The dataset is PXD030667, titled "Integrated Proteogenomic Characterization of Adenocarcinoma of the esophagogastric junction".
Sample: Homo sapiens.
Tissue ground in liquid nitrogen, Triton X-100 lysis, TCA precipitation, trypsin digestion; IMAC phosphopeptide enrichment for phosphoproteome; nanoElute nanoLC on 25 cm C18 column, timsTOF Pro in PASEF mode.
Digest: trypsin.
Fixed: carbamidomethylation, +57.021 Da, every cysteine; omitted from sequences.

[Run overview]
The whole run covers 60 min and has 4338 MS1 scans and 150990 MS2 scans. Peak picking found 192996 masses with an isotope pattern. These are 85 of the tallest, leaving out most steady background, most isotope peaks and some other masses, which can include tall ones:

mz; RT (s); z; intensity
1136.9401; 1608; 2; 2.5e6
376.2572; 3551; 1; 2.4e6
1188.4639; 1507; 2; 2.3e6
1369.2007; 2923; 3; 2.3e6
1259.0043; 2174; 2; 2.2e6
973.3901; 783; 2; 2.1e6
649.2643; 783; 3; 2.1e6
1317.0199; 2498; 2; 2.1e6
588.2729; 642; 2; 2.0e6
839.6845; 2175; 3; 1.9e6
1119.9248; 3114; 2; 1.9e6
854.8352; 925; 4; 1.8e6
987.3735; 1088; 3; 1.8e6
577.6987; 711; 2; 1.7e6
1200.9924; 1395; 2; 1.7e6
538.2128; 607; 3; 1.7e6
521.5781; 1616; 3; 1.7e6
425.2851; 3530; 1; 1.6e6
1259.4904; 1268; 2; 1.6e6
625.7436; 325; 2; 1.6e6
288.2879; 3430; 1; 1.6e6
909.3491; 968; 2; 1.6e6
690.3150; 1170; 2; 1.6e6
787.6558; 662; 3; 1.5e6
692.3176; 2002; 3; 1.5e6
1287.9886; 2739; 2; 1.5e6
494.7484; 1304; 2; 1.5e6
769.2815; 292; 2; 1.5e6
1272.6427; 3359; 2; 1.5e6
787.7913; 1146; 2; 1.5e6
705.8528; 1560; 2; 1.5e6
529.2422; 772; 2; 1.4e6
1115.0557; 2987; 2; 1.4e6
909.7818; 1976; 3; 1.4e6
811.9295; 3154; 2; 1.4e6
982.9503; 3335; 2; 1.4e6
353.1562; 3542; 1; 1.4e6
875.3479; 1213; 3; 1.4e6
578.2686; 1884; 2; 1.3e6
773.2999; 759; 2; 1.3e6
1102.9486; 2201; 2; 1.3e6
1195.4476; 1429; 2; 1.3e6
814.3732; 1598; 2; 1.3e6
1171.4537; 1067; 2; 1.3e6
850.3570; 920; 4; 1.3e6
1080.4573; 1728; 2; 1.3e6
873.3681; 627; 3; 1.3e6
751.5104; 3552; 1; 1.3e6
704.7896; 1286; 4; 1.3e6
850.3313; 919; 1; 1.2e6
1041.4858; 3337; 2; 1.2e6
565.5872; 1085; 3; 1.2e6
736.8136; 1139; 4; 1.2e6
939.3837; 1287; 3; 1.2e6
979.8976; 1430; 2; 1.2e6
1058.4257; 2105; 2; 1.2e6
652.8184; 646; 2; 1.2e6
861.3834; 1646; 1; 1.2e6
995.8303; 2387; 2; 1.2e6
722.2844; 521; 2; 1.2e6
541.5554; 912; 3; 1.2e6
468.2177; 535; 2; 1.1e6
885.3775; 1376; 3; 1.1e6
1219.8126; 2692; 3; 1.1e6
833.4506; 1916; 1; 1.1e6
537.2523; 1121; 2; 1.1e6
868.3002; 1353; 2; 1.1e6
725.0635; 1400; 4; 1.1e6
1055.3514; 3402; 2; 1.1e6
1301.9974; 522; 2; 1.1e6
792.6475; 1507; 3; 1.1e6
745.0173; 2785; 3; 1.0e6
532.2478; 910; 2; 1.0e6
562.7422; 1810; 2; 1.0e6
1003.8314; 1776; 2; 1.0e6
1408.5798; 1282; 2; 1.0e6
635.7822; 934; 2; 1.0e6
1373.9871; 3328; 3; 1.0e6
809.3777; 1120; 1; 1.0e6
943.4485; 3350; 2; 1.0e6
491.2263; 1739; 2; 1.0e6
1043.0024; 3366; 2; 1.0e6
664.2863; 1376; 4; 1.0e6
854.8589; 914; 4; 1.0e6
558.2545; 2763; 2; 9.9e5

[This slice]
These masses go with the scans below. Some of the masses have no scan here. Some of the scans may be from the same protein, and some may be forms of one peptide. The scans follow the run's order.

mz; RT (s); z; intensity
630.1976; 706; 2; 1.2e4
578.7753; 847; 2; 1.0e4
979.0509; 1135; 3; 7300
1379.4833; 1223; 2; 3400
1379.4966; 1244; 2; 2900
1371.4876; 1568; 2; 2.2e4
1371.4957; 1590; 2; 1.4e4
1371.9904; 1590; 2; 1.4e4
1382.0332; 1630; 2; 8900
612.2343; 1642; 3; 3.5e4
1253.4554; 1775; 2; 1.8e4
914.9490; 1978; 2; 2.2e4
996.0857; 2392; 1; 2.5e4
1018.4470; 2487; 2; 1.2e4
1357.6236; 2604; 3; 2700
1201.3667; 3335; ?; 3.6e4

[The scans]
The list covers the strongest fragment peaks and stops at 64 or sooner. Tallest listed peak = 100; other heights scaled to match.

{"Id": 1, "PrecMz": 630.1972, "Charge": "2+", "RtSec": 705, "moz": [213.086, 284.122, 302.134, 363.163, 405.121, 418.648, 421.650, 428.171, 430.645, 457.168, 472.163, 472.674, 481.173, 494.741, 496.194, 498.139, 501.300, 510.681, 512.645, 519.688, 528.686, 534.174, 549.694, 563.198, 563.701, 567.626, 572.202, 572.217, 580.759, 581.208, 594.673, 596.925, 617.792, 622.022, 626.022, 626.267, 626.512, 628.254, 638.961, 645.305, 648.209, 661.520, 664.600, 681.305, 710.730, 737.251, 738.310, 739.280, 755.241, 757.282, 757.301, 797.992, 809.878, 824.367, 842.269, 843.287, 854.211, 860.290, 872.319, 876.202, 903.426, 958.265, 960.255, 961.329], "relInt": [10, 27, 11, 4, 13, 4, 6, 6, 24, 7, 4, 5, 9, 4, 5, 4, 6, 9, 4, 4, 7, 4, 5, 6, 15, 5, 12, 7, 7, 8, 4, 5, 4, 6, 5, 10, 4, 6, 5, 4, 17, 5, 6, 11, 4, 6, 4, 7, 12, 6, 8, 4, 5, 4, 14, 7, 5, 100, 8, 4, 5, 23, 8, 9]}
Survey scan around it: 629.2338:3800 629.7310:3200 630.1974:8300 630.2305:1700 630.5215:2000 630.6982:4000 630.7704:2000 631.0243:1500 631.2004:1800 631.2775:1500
Call: EATPDGGEDS[+79.9663]DS - 65%; alternatively EATPDGGEDSDS[+79.9663] - 35%
Fragment matches for the first candidate:
* 213.09 = int PD
* 284.12 = b3-H2O
* 302.13 = b3
* 405.12 = y4-H3PO4
* 496.19 = b5-H2O
* 534.17 = y5-H3PO4
* 581.21 = prec-H3PO4^2+
* 628.25 = b7
* 648.21 = y7-H3PO4
* 739.28 = b8-H2O
* 757.30 = b8
* 860.29 = y9-H3PO4
* 872.32 = b9
* 958.27 = y9
* 961.33 = y10-H3PO4

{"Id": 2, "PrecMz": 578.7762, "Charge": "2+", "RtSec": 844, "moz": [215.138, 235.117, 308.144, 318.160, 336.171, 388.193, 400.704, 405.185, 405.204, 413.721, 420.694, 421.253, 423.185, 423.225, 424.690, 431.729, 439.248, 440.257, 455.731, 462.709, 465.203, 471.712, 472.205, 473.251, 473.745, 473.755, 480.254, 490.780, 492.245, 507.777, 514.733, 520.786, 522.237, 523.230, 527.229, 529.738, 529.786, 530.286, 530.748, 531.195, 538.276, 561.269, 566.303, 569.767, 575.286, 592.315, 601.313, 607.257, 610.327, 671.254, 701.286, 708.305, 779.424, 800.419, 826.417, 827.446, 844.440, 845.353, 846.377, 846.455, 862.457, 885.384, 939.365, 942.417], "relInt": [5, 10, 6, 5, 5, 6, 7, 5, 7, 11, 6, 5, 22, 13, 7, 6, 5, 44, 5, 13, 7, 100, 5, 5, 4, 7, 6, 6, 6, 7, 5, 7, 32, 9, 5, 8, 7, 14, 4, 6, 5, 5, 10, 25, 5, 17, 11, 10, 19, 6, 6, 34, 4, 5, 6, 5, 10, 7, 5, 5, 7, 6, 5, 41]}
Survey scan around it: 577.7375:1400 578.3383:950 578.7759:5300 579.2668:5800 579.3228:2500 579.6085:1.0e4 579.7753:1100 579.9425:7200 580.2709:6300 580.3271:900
Call: ITPHTS[+79.9663]PAPR - 95%
Fragment matches:
* 215.14 = b2
* 235.12 = int PH
* 423.19 = y7^2+
* 440.26 = y4
* 462.71 = y8-H2O^2+
* 471.71 = y8^2+
* 473.25 = y9-H3PO4^2+
* 522.24 = y9^2+
* 529.79 = prec-H3PO4^2+
* 569.77 = prec-H2O^2+
* 607.26 = y5
* 610.33 = y6-H3PO4
* 671.25 = int PHTS[+79.9663]PA
* 708.31 = y6
* 844.44 = y8-H3PO4
* 845.35 = y7
* 885.38 = b8
* 942.42 = y8

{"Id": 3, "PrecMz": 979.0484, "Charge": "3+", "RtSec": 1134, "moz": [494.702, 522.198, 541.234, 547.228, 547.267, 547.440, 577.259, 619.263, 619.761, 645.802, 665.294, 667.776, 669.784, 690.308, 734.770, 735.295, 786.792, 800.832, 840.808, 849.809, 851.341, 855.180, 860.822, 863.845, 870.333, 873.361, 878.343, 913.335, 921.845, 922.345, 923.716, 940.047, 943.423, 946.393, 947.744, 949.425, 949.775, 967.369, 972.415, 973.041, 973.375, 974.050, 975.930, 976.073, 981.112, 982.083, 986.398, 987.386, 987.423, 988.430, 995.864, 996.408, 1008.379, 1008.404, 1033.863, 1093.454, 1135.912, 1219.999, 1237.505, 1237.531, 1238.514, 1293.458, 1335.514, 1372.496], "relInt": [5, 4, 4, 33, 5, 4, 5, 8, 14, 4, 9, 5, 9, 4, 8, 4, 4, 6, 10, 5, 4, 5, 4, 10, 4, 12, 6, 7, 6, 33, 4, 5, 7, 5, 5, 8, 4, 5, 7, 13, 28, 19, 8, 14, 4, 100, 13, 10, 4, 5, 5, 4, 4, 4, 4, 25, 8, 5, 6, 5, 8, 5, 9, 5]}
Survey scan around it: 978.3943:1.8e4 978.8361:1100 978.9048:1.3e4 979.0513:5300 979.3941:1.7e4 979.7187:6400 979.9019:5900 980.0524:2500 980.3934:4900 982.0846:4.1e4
Call: EKLQEEGGGS[+79.9663]DEEETGSPSEDGM[+15.9949]QSAR - 80%; alternatively EKLQEEGGGSDEEET[+79.9663]GSPSEDGM[+15.9949]QSAR - 10%
Fragment matches for the first candidate:
* 547.23 = y10^2+
* 619.26 = y12^2+
* 665.29 = y6
* 669.78 = y13^2+
* 734.77 = b13^2+
* 800.83 = b15-H3PO4^2+
* 840.81 = b15-H2O^2+
* 849.81 = b15^2+
* 878.34 = b16^2+
* 913.34 = b17-NH3^2+
* 921.85 = b17^2+
* 946.39 = prec-H3PO4^3+
* 973.04 = prec-H2O^3+
* 973.38 = prec-NH3^3+
* 995.86 = y18-NH3^2+
* 996.41 = y9
* 1093.45 = y10
* 1135.91 = b21^2+
* 1237.51 = y12
* 1238.51 = y12 isotope
* 1293.46 = b24-NH3^2+
* 1372.50 = b26-NH3^2+

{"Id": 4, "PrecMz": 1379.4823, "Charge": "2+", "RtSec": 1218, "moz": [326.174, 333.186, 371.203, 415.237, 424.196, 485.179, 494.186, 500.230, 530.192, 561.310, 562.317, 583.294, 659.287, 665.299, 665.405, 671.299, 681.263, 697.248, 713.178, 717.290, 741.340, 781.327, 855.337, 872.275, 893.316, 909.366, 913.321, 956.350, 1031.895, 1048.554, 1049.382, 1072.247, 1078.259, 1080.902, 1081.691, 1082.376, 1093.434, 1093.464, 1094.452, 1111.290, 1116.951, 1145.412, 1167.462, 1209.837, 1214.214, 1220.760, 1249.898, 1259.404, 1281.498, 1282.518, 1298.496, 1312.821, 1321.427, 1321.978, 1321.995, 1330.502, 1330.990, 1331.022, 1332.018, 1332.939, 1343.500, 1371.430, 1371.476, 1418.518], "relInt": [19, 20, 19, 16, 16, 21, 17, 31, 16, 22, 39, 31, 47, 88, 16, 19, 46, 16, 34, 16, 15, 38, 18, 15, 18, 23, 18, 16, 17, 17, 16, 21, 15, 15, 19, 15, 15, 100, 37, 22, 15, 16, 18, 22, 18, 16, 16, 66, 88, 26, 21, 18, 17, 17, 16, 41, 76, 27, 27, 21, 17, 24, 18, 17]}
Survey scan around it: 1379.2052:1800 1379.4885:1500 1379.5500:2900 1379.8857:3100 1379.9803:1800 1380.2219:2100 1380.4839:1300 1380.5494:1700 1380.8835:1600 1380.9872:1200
Call: LQEEGGGS[+79.9663]DEEETGS[+79.9663]PSEDGM[+15.9949]QSAR - 70%; alternatively LQEEGGGSDEEET[+79.9663]GS[+79.9663]PSEDGM[+15.9949]QSAR - 10%; alternatively LQEEGGGS[+79.9663]DEEET[+79.9663]GSPSEDGM[+15.9949]QSAR - 5%
Fragment matches for the first candidate:
* 333.19 = y3
* 500.23 = b4
* 665.30 = y6
* 671.30 = b7
* 855.34 = b9-H3PO4
* 909.37 = y8
* 1082.38 = b10
* 1093.46 = y10
* 1145.41 = y22-H3PO4^2+
* 1249.90 = y23-H2O^2+
* 1330.50 = prec-H3PO4^2+
* 1343.50 = b13-H3PO4
* 1418.52 = y13

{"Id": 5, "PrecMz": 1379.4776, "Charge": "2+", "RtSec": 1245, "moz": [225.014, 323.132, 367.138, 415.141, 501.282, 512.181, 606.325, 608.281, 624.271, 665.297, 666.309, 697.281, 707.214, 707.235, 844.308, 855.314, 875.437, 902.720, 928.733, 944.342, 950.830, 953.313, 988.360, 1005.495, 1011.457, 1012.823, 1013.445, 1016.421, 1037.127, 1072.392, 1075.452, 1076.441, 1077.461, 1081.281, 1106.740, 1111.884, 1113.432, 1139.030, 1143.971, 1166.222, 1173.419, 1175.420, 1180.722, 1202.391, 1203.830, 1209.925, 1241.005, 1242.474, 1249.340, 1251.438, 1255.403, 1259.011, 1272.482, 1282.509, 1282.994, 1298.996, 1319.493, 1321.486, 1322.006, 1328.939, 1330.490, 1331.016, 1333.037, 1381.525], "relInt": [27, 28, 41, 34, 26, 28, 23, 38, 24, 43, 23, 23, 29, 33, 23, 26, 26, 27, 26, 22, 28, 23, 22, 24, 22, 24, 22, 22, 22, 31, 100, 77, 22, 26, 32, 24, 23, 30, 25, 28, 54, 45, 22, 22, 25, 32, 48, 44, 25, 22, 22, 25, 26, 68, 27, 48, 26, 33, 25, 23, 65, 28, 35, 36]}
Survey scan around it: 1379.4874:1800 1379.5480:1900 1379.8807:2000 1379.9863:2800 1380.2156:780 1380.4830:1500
Call: LQEEGGGSDEEETGS[+79.9663]PS[+79.9663]EDGM[+15.9949]QSAR - 30%; alternatively LQEEGGGSDEEET[+79.9663]GSPS[+79.9663]EDGM[+15.9949]QSAR - 15%; alternatively LQEEGGGSDEEETGS[+79.9663]PSEDGM[+15.9949]QS[+79.9663]AR - 5%
Fragment matches for the first candidate:
* 608.28 = y5
* 665.30 = y6
* 1075.45 = y10-H3PO4
* 1113.43 = b11-H2O
* 1173.42 = y10
* 1209.93 = y23-H3PO4^2+
* 1242.47 = b12-H2O
* 1330.49 = prec-H3PO4^2+

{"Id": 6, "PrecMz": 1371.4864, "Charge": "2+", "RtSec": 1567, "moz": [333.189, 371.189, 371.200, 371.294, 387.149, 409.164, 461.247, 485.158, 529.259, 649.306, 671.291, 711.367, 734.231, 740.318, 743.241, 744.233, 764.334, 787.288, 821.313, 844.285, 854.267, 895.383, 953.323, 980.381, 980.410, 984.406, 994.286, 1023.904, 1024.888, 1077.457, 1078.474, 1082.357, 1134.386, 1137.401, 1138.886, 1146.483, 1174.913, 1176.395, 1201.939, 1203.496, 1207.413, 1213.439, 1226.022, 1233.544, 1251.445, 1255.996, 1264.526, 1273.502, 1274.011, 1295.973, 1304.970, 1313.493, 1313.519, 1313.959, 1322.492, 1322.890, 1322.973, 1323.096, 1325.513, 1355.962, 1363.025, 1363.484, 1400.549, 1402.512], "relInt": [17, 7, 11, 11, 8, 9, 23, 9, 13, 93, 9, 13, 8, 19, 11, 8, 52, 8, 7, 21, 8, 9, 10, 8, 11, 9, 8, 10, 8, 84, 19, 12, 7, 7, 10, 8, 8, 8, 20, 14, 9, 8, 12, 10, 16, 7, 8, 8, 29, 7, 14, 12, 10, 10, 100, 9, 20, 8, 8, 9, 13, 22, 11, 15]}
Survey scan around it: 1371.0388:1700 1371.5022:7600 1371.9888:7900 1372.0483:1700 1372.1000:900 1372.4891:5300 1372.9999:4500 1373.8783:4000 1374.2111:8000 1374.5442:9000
Call: LQEEGGGS[+79.9663]DEEETGS[+79.9663]PSEDGMQSAR - 95%
Fragment matches:
* 333.19 = y3
* 371.19 = b3
* 387.15 = int QEE
* 461.25 = y4
* 649.31 = y6
* 671.29 = b7
* 740.32 = b8-H3PO4
* 764.33 = y7
* 953.32 = b9
* 980.41 = y9
* 984.41 = b10-H3PO4
* 1077.46 = y10
* 1082.36 = b10
* 1137.40 = y22-H3PO4^2+
* 1146.48 = y11-H3PO4
* 1201.94 = y23-H3PO4^2+
* 1203.50 = y12-H3PO4
* 1322.49 = prec-H3PO4^2+
* 1400.55 = b14-H3PO4
* 1402.51 = y13

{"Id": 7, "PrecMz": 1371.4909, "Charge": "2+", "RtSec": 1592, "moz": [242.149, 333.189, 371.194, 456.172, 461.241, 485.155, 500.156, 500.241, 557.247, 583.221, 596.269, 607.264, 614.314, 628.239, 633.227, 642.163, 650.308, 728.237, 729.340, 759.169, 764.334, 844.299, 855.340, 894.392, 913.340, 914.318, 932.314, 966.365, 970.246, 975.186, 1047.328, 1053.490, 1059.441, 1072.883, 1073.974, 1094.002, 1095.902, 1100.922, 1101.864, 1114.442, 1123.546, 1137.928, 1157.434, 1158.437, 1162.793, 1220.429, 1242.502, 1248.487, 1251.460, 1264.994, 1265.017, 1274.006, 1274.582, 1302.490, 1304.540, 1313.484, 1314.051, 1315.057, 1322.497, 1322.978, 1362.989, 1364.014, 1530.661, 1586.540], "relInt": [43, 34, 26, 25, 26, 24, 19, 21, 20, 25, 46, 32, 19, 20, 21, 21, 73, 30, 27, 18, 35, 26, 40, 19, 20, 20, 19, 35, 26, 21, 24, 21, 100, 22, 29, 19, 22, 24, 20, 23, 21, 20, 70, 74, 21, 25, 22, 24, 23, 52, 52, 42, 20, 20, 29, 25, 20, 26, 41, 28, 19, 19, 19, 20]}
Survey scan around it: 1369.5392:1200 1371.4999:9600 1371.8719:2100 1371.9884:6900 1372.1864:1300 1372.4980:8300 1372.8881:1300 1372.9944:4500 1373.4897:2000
Call: LQEEGGGS[+79.9663]DEEETGSPS[+79.9663]EDGMQSAR - 40%; alternatively LQEEGGGSDEEETGS[+79.9663]PS[+79.9663]EDGMQSAR - 35%; alternatively LQEEGGGSDEEET[+79.9663]GSPS[+79.9663]EDGMQSAR - 15%
Fragment matches for the first candidate:
* 242.15 = b2
* 333.19 = y3
* 371.19 = b3
* 461.24 = y4
* 500.24 = b4
* 557.25 = b5
* 596.27 = b6-H2O
* 764.33 = y7
* 855.34 = b9-H3PO4
* 1059.44 = y10-H3PO4
* 1072.88 = y21-H3PO4^2+
* 1157.43 = y10
* 1158.44 = y10 isotope
* 1304.54 = y13-H3PO4
* 1322.50 = prec-H3PO4^2+
* 1362.99 = prec-NH3^2+

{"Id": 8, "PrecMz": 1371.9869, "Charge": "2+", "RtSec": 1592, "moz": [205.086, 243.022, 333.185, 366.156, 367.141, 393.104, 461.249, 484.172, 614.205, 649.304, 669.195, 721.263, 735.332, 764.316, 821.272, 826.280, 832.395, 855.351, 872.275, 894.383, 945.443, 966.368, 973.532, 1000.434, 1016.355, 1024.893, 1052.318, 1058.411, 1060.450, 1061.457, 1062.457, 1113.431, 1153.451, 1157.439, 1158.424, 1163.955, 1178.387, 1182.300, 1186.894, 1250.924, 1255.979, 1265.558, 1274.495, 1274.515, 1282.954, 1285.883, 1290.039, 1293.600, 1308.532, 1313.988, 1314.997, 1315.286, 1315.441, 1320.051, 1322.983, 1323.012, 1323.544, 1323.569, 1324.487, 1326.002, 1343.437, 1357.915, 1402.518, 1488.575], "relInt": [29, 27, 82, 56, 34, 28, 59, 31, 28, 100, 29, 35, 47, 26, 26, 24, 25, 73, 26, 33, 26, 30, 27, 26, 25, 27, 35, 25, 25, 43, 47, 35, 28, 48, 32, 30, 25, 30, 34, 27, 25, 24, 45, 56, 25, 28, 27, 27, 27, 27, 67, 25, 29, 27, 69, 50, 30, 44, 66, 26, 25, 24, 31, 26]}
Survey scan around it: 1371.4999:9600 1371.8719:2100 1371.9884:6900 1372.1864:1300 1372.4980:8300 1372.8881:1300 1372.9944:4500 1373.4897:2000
Call: LQEEGGGSDEEETGS[+79.9663]PS[+79.9663]EDGMQSAR with an M+1 precursor - 25%; alternatively LQEEGGGS[+79.9663]DEEETGSPS[+79.9663]EDGMQSAR with an M+1 precursor - 20%; alternatively LQEEGGGSDEEET[+79.9663]GSPS[+79.9663]EDGMQSAR with an M+1 precursor - 10%
Fragment matches for the first candidate:
* 333.19 = y3
* 461.25 = y4
* 649.30 = y6
* 855.35 = b9-H2O
* 1113.43 = b11-H2O
* 1157.44 = y10
* 1250.92 = y23^2+

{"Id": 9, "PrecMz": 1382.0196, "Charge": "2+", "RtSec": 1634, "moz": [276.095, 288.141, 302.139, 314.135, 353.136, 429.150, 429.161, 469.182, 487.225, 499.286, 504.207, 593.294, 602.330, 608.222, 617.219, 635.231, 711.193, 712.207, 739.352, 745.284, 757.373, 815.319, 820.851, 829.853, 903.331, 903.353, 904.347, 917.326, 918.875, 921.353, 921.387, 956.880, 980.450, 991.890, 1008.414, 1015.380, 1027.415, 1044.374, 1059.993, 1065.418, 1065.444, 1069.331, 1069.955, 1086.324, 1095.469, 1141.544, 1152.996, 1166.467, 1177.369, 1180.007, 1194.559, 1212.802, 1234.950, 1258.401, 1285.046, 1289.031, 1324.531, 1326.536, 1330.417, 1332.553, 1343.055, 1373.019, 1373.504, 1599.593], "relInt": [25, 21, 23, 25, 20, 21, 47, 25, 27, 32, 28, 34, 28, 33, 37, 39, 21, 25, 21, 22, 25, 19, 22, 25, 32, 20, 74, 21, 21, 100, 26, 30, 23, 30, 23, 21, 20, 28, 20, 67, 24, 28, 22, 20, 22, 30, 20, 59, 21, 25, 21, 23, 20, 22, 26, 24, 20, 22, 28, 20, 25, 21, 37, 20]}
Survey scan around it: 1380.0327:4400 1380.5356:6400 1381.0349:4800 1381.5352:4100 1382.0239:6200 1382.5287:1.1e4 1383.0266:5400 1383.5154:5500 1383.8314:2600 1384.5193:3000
Call: EKLQEEGGGS[+79.9663]DEEETGSPSEDGMQSA - 50%; alternatively EKLQEEGGGSDEEETGS[+79.9663]PSEDGMQSA - 5%
Fragment matches for the first candidate:
* 314.14 = int PSE
* 429.16 = int PSED
* 499.29 = b4
* 739.35 = b6-H2O
* 757.37 = b6
* 903.35 = y9-H2O
* 904.35 = y9-NH3
* 921.35 = y9
* 921.39 = b18-H3PO4^2+
* 1065.42 = y11
* 1166.47 = y12
* 1373.02 = prec-H2O^2+
* 1373.50 = prec-NH3^2+

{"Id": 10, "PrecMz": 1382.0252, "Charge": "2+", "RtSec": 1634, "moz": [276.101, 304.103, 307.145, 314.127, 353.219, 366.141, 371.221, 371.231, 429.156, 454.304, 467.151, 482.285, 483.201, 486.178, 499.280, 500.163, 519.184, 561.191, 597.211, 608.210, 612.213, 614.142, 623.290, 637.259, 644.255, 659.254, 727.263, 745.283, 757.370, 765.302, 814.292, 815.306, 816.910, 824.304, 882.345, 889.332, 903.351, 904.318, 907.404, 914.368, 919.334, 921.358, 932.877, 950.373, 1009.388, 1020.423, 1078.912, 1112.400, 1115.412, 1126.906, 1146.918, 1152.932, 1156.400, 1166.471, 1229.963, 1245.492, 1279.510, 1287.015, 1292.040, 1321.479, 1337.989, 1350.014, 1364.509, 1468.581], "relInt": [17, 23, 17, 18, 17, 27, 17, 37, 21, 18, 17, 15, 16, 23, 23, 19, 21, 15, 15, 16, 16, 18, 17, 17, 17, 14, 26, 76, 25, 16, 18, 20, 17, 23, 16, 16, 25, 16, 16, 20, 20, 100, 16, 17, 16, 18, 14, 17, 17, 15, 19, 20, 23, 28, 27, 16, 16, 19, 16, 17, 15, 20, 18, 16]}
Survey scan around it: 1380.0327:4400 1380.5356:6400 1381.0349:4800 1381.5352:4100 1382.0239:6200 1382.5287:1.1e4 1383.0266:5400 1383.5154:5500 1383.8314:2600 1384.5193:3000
Call: EKLQEEGGGS[+79.9663]DEEETGSPSEDGMQSA - 30%; alternatively EKLQEEGGGSDEEETGS[+79.9663]PSEDGMQSA - 30%; alternatively EKLQEEGGGSDEEET[+79.9663]GSPSEDGMQSA - 10%
Fragment matches for the first candidate:
* 353.22 = b3-H2O
* 371.23 = b3
* 499.28 = b4
* 757.37 = b6
* 824.30 = y8
* 903.35 = y9-H2O
* 904.32 = y9-NH3
* 921.36 = y9
* 1126.91 = b21-H2O^2+
* 1166.47 = y12
* 1229.96 = b23^2+
* 1321.48 = b12-H2O

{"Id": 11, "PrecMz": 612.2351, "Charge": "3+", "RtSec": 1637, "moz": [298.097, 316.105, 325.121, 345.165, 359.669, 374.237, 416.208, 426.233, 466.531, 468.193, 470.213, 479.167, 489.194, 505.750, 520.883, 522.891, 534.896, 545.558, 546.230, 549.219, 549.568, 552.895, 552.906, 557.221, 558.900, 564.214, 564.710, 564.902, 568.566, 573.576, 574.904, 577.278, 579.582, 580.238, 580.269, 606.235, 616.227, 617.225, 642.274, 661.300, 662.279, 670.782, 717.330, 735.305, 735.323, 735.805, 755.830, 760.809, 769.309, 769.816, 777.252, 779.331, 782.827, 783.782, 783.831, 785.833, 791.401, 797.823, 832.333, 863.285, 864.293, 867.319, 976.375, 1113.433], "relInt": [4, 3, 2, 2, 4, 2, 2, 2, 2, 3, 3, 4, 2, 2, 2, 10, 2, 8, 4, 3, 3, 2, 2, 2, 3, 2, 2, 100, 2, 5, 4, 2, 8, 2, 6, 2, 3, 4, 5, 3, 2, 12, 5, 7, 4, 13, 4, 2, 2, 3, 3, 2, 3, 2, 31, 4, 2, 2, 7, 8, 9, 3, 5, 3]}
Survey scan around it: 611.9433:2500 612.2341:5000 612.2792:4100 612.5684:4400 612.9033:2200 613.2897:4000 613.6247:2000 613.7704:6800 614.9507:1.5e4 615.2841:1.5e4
Call: TS[+79.9663]PEGGIHLSCHYCH - 90%; alternatively T[+79.9663]SPEGGIHLSCHYCH - 5%
Fragment matches for the first candidate:
* 298.10 = y2-H2O
* 316.11 = y2
* 479.17 = y3
* 522.89 = y13^3+
* 557.22 = y8^2+
* 579.58 = prec-H3PO4^3+
* 606.24 = prec-H2O^3+
* 616.23 = y4
* 642.27 = y10^2+
* 670.78 = y11^2+
* 735.31 = y12^2+
* 735.81 = y12^2+ isotope
* 783.83 = y13^2+
* 863.29 = y6
* 864.29 = y6 isotope
* 867.32 = y14^2+
* 976.38 = y7
* 1113.43 = y8

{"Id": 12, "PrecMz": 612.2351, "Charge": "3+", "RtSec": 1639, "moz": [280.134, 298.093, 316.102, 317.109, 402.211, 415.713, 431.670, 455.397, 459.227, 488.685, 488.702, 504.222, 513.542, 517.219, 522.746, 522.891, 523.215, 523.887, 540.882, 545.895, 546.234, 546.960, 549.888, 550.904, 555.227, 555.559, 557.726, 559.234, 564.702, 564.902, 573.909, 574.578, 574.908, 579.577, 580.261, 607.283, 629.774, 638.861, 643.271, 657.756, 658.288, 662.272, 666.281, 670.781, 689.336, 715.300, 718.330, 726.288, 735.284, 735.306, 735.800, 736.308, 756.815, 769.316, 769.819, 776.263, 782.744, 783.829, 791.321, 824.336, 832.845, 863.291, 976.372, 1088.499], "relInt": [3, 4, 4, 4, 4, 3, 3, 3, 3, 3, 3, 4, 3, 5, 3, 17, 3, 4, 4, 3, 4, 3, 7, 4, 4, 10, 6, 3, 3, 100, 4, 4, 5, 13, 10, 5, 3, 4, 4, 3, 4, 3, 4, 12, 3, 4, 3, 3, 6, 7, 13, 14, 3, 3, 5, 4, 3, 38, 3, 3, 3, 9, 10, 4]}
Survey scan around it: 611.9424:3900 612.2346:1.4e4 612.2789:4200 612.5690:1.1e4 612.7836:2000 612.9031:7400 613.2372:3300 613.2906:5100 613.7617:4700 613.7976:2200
Same precursor as scan 11 and at about the same time. Shared peaks include that scan's y2, y6, y7, y11^2+, y12^2+, y13^2+ and y13^3+.
Call: TS[+79.9663]PEGGIHLSCHYCH - 90%; alternatively T[+79.9663]SPEGGIHLSCHYCH - 10%
Fragment matches for the first candidate:
* 298.09 = y2-H2O
* 316.10 = y2
* 488.69 = y7^2+
* 522.89 = y13^3+
* 579.58 = prec-H3PO4^3+
* 629.77 = b12-H3PO4^2+
* 670.78 = y11^2+
* 726.29 = y12-H2O^2+
* 735.31 = y12^2+
* 776.26 = y5
* 783.83 = y13^2+
* 791.32 = b14-H3PO4^2+
* 863.29 = y6
* 976.37 = y7

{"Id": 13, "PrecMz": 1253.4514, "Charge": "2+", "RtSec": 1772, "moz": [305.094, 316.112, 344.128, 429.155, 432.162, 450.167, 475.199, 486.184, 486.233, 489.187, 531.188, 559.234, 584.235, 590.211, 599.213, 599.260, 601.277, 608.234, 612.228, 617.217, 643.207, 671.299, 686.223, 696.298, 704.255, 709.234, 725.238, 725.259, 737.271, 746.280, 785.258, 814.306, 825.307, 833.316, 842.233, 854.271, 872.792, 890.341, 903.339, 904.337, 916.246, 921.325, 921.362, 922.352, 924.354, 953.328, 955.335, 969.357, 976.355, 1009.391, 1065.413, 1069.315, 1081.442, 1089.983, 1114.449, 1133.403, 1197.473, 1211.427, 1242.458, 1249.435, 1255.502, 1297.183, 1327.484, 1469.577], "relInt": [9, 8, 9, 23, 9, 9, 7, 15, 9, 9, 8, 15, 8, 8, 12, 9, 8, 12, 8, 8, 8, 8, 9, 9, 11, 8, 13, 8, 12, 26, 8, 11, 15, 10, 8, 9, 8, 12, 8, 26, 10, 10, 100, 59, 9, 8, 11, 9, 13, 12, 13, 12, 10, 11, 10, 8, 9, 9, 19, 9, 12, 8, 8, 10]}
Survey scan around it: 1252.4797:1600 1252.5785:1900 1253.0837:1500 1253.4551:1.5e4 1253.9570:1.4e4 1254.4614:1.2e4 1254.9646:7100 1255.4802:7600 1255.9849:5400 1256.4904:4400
Call: LQEEGGGS[+79.9663]DEEETGSPSEDGMQSA - 85%
Fragment matches:
* 316.11 = int EEG
* 475.20 = y5-H2O
* 486.18 = int PSEDG
* 608.23 = y6
* 671.30 = b7
* 737.27 = y7
* 904.34 = y9-NH3
* 921.36 = y9
* 953.33 = b9
* 1065.41 = y11

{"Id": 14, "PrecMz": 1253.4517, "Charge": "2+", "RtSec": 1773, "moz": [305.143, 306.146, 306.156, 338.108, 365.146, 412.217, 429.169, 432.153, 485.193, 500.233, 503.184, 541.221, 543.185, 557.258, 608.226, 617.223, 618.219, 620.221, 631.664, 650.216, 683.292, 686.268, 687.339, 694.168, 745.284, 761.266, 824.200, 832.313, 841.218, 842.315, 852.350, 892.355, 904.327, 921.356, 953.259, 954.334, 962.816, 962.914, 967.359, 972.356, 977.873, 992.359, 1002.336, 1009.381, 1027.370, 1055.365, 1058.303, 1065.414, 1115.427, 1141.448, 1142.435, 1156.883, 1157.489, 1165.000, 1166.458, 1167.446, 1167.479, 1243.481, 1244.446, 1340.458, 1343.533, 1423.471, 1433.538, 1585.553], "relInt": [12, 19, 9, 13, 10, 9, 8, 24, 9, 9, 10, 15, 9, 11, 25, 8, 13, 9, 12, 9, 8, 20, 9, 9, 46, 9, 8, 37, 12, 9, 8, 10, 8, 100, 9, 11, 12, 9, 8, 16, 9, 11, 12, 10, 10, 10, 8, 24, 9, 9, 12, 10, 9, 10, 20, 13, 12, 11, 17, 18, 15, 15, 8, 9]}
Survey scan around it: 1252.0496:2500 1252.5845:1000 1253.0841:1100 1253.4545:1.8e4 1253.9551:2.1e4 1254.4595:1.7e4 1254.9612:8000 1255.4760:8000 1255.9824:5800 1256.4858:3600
The same precursor as scan 13 and at about the same time. Recurring here: that scan's y6, y9 and y11.
Call: LQEEGGGS[+79.9663]DEEETGSPSEDGMQSA - 90%
Fragment matches:
* 305.14 = y3
* 432.15 = int DGMQ
* 500.23 = b4
* 557.26 = b5
* 608.23 = y6
* 617.22 = int PSEDGM
* 904.33 = y9-NH3
* 921.36 = y9
* 1065.41 = y11
* 1166.46 = y12
* 1244.45 = prec-H2O^2+
* 1340.46 = b12
* 1343.53 = b13-H3PO4
* 1423.47 = b13-H2O
* 1585.55 = b15

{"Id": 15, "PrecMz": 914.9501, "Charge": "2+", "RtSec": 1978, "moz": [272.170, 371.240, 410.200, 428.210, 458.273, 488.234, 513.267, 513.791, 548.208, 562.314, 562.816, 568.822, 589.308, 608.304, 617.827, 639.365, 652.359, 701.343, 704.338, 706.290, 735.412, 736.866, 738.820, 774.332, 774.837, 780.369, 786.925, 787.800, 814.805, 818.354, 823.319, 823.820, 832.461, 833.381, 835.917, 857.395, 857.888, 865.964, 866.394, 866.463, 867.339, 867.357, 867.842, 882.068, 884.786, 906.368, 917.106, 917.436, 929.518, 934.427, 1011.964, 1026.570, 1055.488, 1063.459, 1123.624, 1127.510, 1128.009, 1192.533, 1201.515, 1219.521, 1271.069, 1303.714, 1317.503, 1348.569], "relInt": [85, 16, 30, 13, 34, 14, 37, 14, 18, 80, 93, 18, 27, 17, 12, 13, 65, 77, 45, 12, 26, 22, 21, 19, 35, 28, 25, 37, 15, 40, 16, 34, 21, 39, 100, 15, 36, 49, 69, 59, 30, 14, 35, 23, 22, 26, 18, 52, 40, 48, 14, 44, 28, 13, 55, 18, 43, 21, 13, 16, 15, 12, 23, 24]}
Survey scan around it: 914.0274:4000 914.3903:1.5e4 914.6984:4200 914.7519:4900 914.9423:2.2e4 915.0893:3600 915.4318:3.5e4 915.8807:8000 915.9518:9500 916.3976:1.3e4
Call: SAPTAPT[+79.9663]PPPPPPPATPR - 99%
Fragment matches:
* 272.17 = y2
* 410.20 = b5-H2O
* 428.21 = b5
* 513.79 = y10^2+
* 548.21 = int PTAPT[+79.9663]
* 562.31 = y11^2+
* 562.82 = y11^2+ isotope
* 608.30 = b7-H3PO4
* 652.36 = y13-H3PO4^2+
* 701.34 = y13^2+
* 735.41 = y7
* 736.87 = y14^2+
* 786.93 = y16-H3PO4^2+
* 832.46 = y8
* 835.92 = y16^2+
* 865.96 = prec-H3PO4^2+
* 866.46 = prec-H3PO4^2+ isotope
* 929.52 = y9
* 1026.57 = y10
* 1123.62 = y11
* 1303.71 = y13-H3PO4

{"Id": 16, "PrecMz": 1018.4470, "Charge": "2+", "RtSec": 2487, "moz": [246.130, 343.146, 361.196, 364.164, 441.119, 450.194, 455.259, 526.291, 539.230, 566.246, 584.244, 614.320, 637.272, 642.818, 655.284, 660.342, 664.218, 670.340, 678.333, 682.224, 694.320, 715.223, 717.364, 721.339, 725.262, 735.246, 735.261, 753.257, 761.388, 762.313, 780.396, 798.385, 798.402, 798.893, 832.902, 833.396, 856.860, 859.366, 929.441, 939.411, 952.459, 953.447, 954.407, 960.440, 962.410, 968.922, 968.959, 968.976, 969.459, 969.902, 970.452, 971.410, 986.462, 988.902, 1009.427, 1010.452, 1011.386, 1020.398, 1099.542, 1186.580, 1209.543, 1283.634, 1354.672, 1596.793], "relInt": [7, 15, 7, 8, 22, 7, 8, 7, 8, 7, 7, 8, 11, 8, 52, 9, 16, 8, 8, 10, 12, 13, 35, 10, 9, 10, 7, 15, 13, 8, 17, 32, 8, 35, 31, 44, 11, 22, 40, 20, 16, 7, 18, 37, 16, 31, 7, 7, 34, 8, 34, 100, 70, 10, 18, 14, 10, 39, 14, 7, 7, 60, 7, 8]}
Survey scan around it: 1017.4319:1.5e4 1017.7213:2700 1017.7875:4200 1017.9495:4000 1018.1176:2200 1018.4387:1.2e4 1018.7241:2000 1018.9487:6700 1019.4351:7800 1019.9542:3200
Call: CLS[+79.9663]PGSAPSLGPDGGGGGSGLR - 90%
Fragment matches:
* 246.13 = a2
* 343.15 = b3-H3PO4
* 441.12 = b3
* 584.24 = b6-H3PO4
* 655.28 = b7-H3PO4
* 660.34 = y8
* 664.22 = b6-H2O
* 682.22 = b6
* 717.36 = y9
* 725.26 = a7
* 735.25 = b7-H2O
* 753.26 = b7
* 798.39 = y19^2+
* 798.89 = y19^2+ isotope
* 832.90 = y20-H3PO4^2+
* 833.40 = y20-H3PO4^2+ isotope
* 929.44 = y11
* 952.46 = b10-H3PO4
* 969.46 = prec-H3PO4^2+
* 986.46 = y12
* 1009.43 = prec-H2O^2+
* 1099.54 = y13
* 1186.58 = y14
* 1283.63 = y15
* 1354.67 = y16

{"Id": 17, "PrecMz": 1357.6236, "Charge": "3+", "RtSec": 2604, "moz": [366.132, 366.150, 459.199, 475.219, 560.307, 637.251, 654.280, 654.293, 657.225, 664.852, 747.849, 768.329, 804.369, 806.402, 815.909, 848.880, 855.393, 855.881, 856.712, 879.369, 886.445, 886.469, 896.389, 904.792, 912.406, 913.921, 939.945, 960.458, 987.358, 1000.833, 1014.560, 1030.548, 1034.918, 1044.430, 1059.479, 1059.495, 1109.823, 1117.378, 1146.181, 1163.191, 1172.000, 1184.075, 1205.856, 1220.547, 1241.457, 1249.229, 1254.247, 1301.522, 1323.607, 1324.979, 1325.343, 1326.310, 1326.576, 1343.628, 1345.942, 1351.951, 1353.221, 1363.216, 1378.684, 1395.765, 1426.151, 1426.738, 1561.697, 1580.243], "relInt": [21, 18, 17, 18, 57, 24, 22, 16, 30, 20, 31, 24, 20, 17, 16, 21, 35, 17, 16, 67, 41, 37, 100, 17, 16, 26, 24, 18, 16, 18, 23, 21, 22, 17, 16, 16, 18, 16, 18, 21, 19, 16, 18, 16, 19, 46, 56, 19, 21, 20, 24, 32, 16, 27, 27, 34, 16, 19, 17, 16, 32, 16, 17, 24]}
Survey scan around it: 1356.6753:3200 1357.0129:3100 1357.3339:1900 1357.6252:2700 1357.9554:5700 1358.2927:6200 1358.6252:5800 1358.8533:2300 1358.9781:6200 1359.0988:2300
Call: FYSQQNQPNLDTQSGPESLLNSQS[+79.9663]PESKPQTPSQTK - 70%; alternatively FYSQQNQPNLDTQSGPESLLNSQSPES[+79.9663]KPQTPSQTK - 15%
Fragment matches for the first candidate:
* 560.31 = y5
* 637.25 = b5-NH3
* 654.29 = b5
* 747.85 = y13^2+
* 768.33 = b6
* 806.40 = y15-H3PO4^2+
* 855.39 = y15^2+
* 879.37 = b7-NH3
* 886.47 = y8
* 896.39 = b7
* 912.41 = y16^2+
* 960.46 = y17-NH3^2+
* 1014.56 = y9
* 1220.55 = b10
* 1254.25 = y34^3+
* 1324.98 = prec-H3PO4^3+
* 1351.95 = prec-NH3^3+
* 1426.15 = y26^2+

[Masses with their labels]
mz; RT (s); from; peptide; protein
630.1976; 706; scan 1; EATPDGGEDS[+79.9663]DS (site uncertain); DTNBP1
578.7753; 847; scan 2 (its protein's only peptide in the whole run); ITPHTS[+79.9663]PAPR; PAN3 (rests on one peptide)
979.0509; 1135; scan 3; EKLQEEGGGS[+79.9663]DEEETGSPSEDGM[+15.9949]QSAR (site uncertain); PWP1
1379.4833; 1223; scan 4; LQEEGGGS[+79.9663]DEEETGS[+79.9663]PSEDGM[+15.9949]QSAR (site uncertain); PWP1
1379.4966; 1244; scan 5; LQEEGGGSDEEETGS[+79.9663]PS[+79.9663]EDGM[+15.9949]QSAR (only a guess); PWP1, if the peptide is right
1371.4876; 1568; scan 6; LQEEGGGS[+79.9663]DEEETGS[+79.9663]PSEDGMQSAR; PWP1
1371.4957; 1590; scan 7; LQEEGGGS[+79.9663]DEEETGSPS[+79.9663]EDGMQSAR (site uncertain); PWP1
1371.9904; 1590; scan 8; LQEEGGGSDEEETGS[+79.9663]PS[+79.9663]EDGMQSAR with an M+1 precursor (only a guess); PWP1, if the peptide is right
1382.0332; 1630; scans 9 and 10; EKLQEEGGGS[+79.9663]DEEETGSPSEDGMQSA (uncertain); PWP1, if the peptide is right
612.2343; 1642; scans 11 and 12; TS[+79.9663]PEGGIHLSCHYCH (site uncertain); ZMYM3
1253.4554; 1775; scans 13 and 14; LQEEGGGS[+79.9663]DEEETGSPSEDGMQSA; PWP1
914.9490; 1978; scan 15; SAPTAPT[+79.9663]PPPPPPPATPR; ZMYM3
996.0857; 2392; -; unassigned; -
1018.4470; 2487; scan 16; CLS[+79.9663]PGSAPSLGPDGGGGGSGLR; SOX10
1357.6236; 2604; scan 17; FYSQQNQPNLDTQSGPESLLNSQS[+79.9663]PESKPQTPSQTK (site uncertain); ZMYM3
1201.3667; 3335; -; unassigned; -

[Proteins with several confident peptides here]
- Scans 3, 4, 6, 7, 13 and 14: 3 peptides of Periodic tryptophan protein 1 homolog (PWP1, Q13610). These scans cover residues 41-67 of its 501 residues. Scans 5, 8, 9 and 10 may belong here too.
- Scans 11, 12, 15 and 17: 3 peptides of Zinc finger MYM-type protein 3 (ZMYM3, Q14202). These scans cover residues 581-595, 751-786 and 811-828 of its 1370 residues.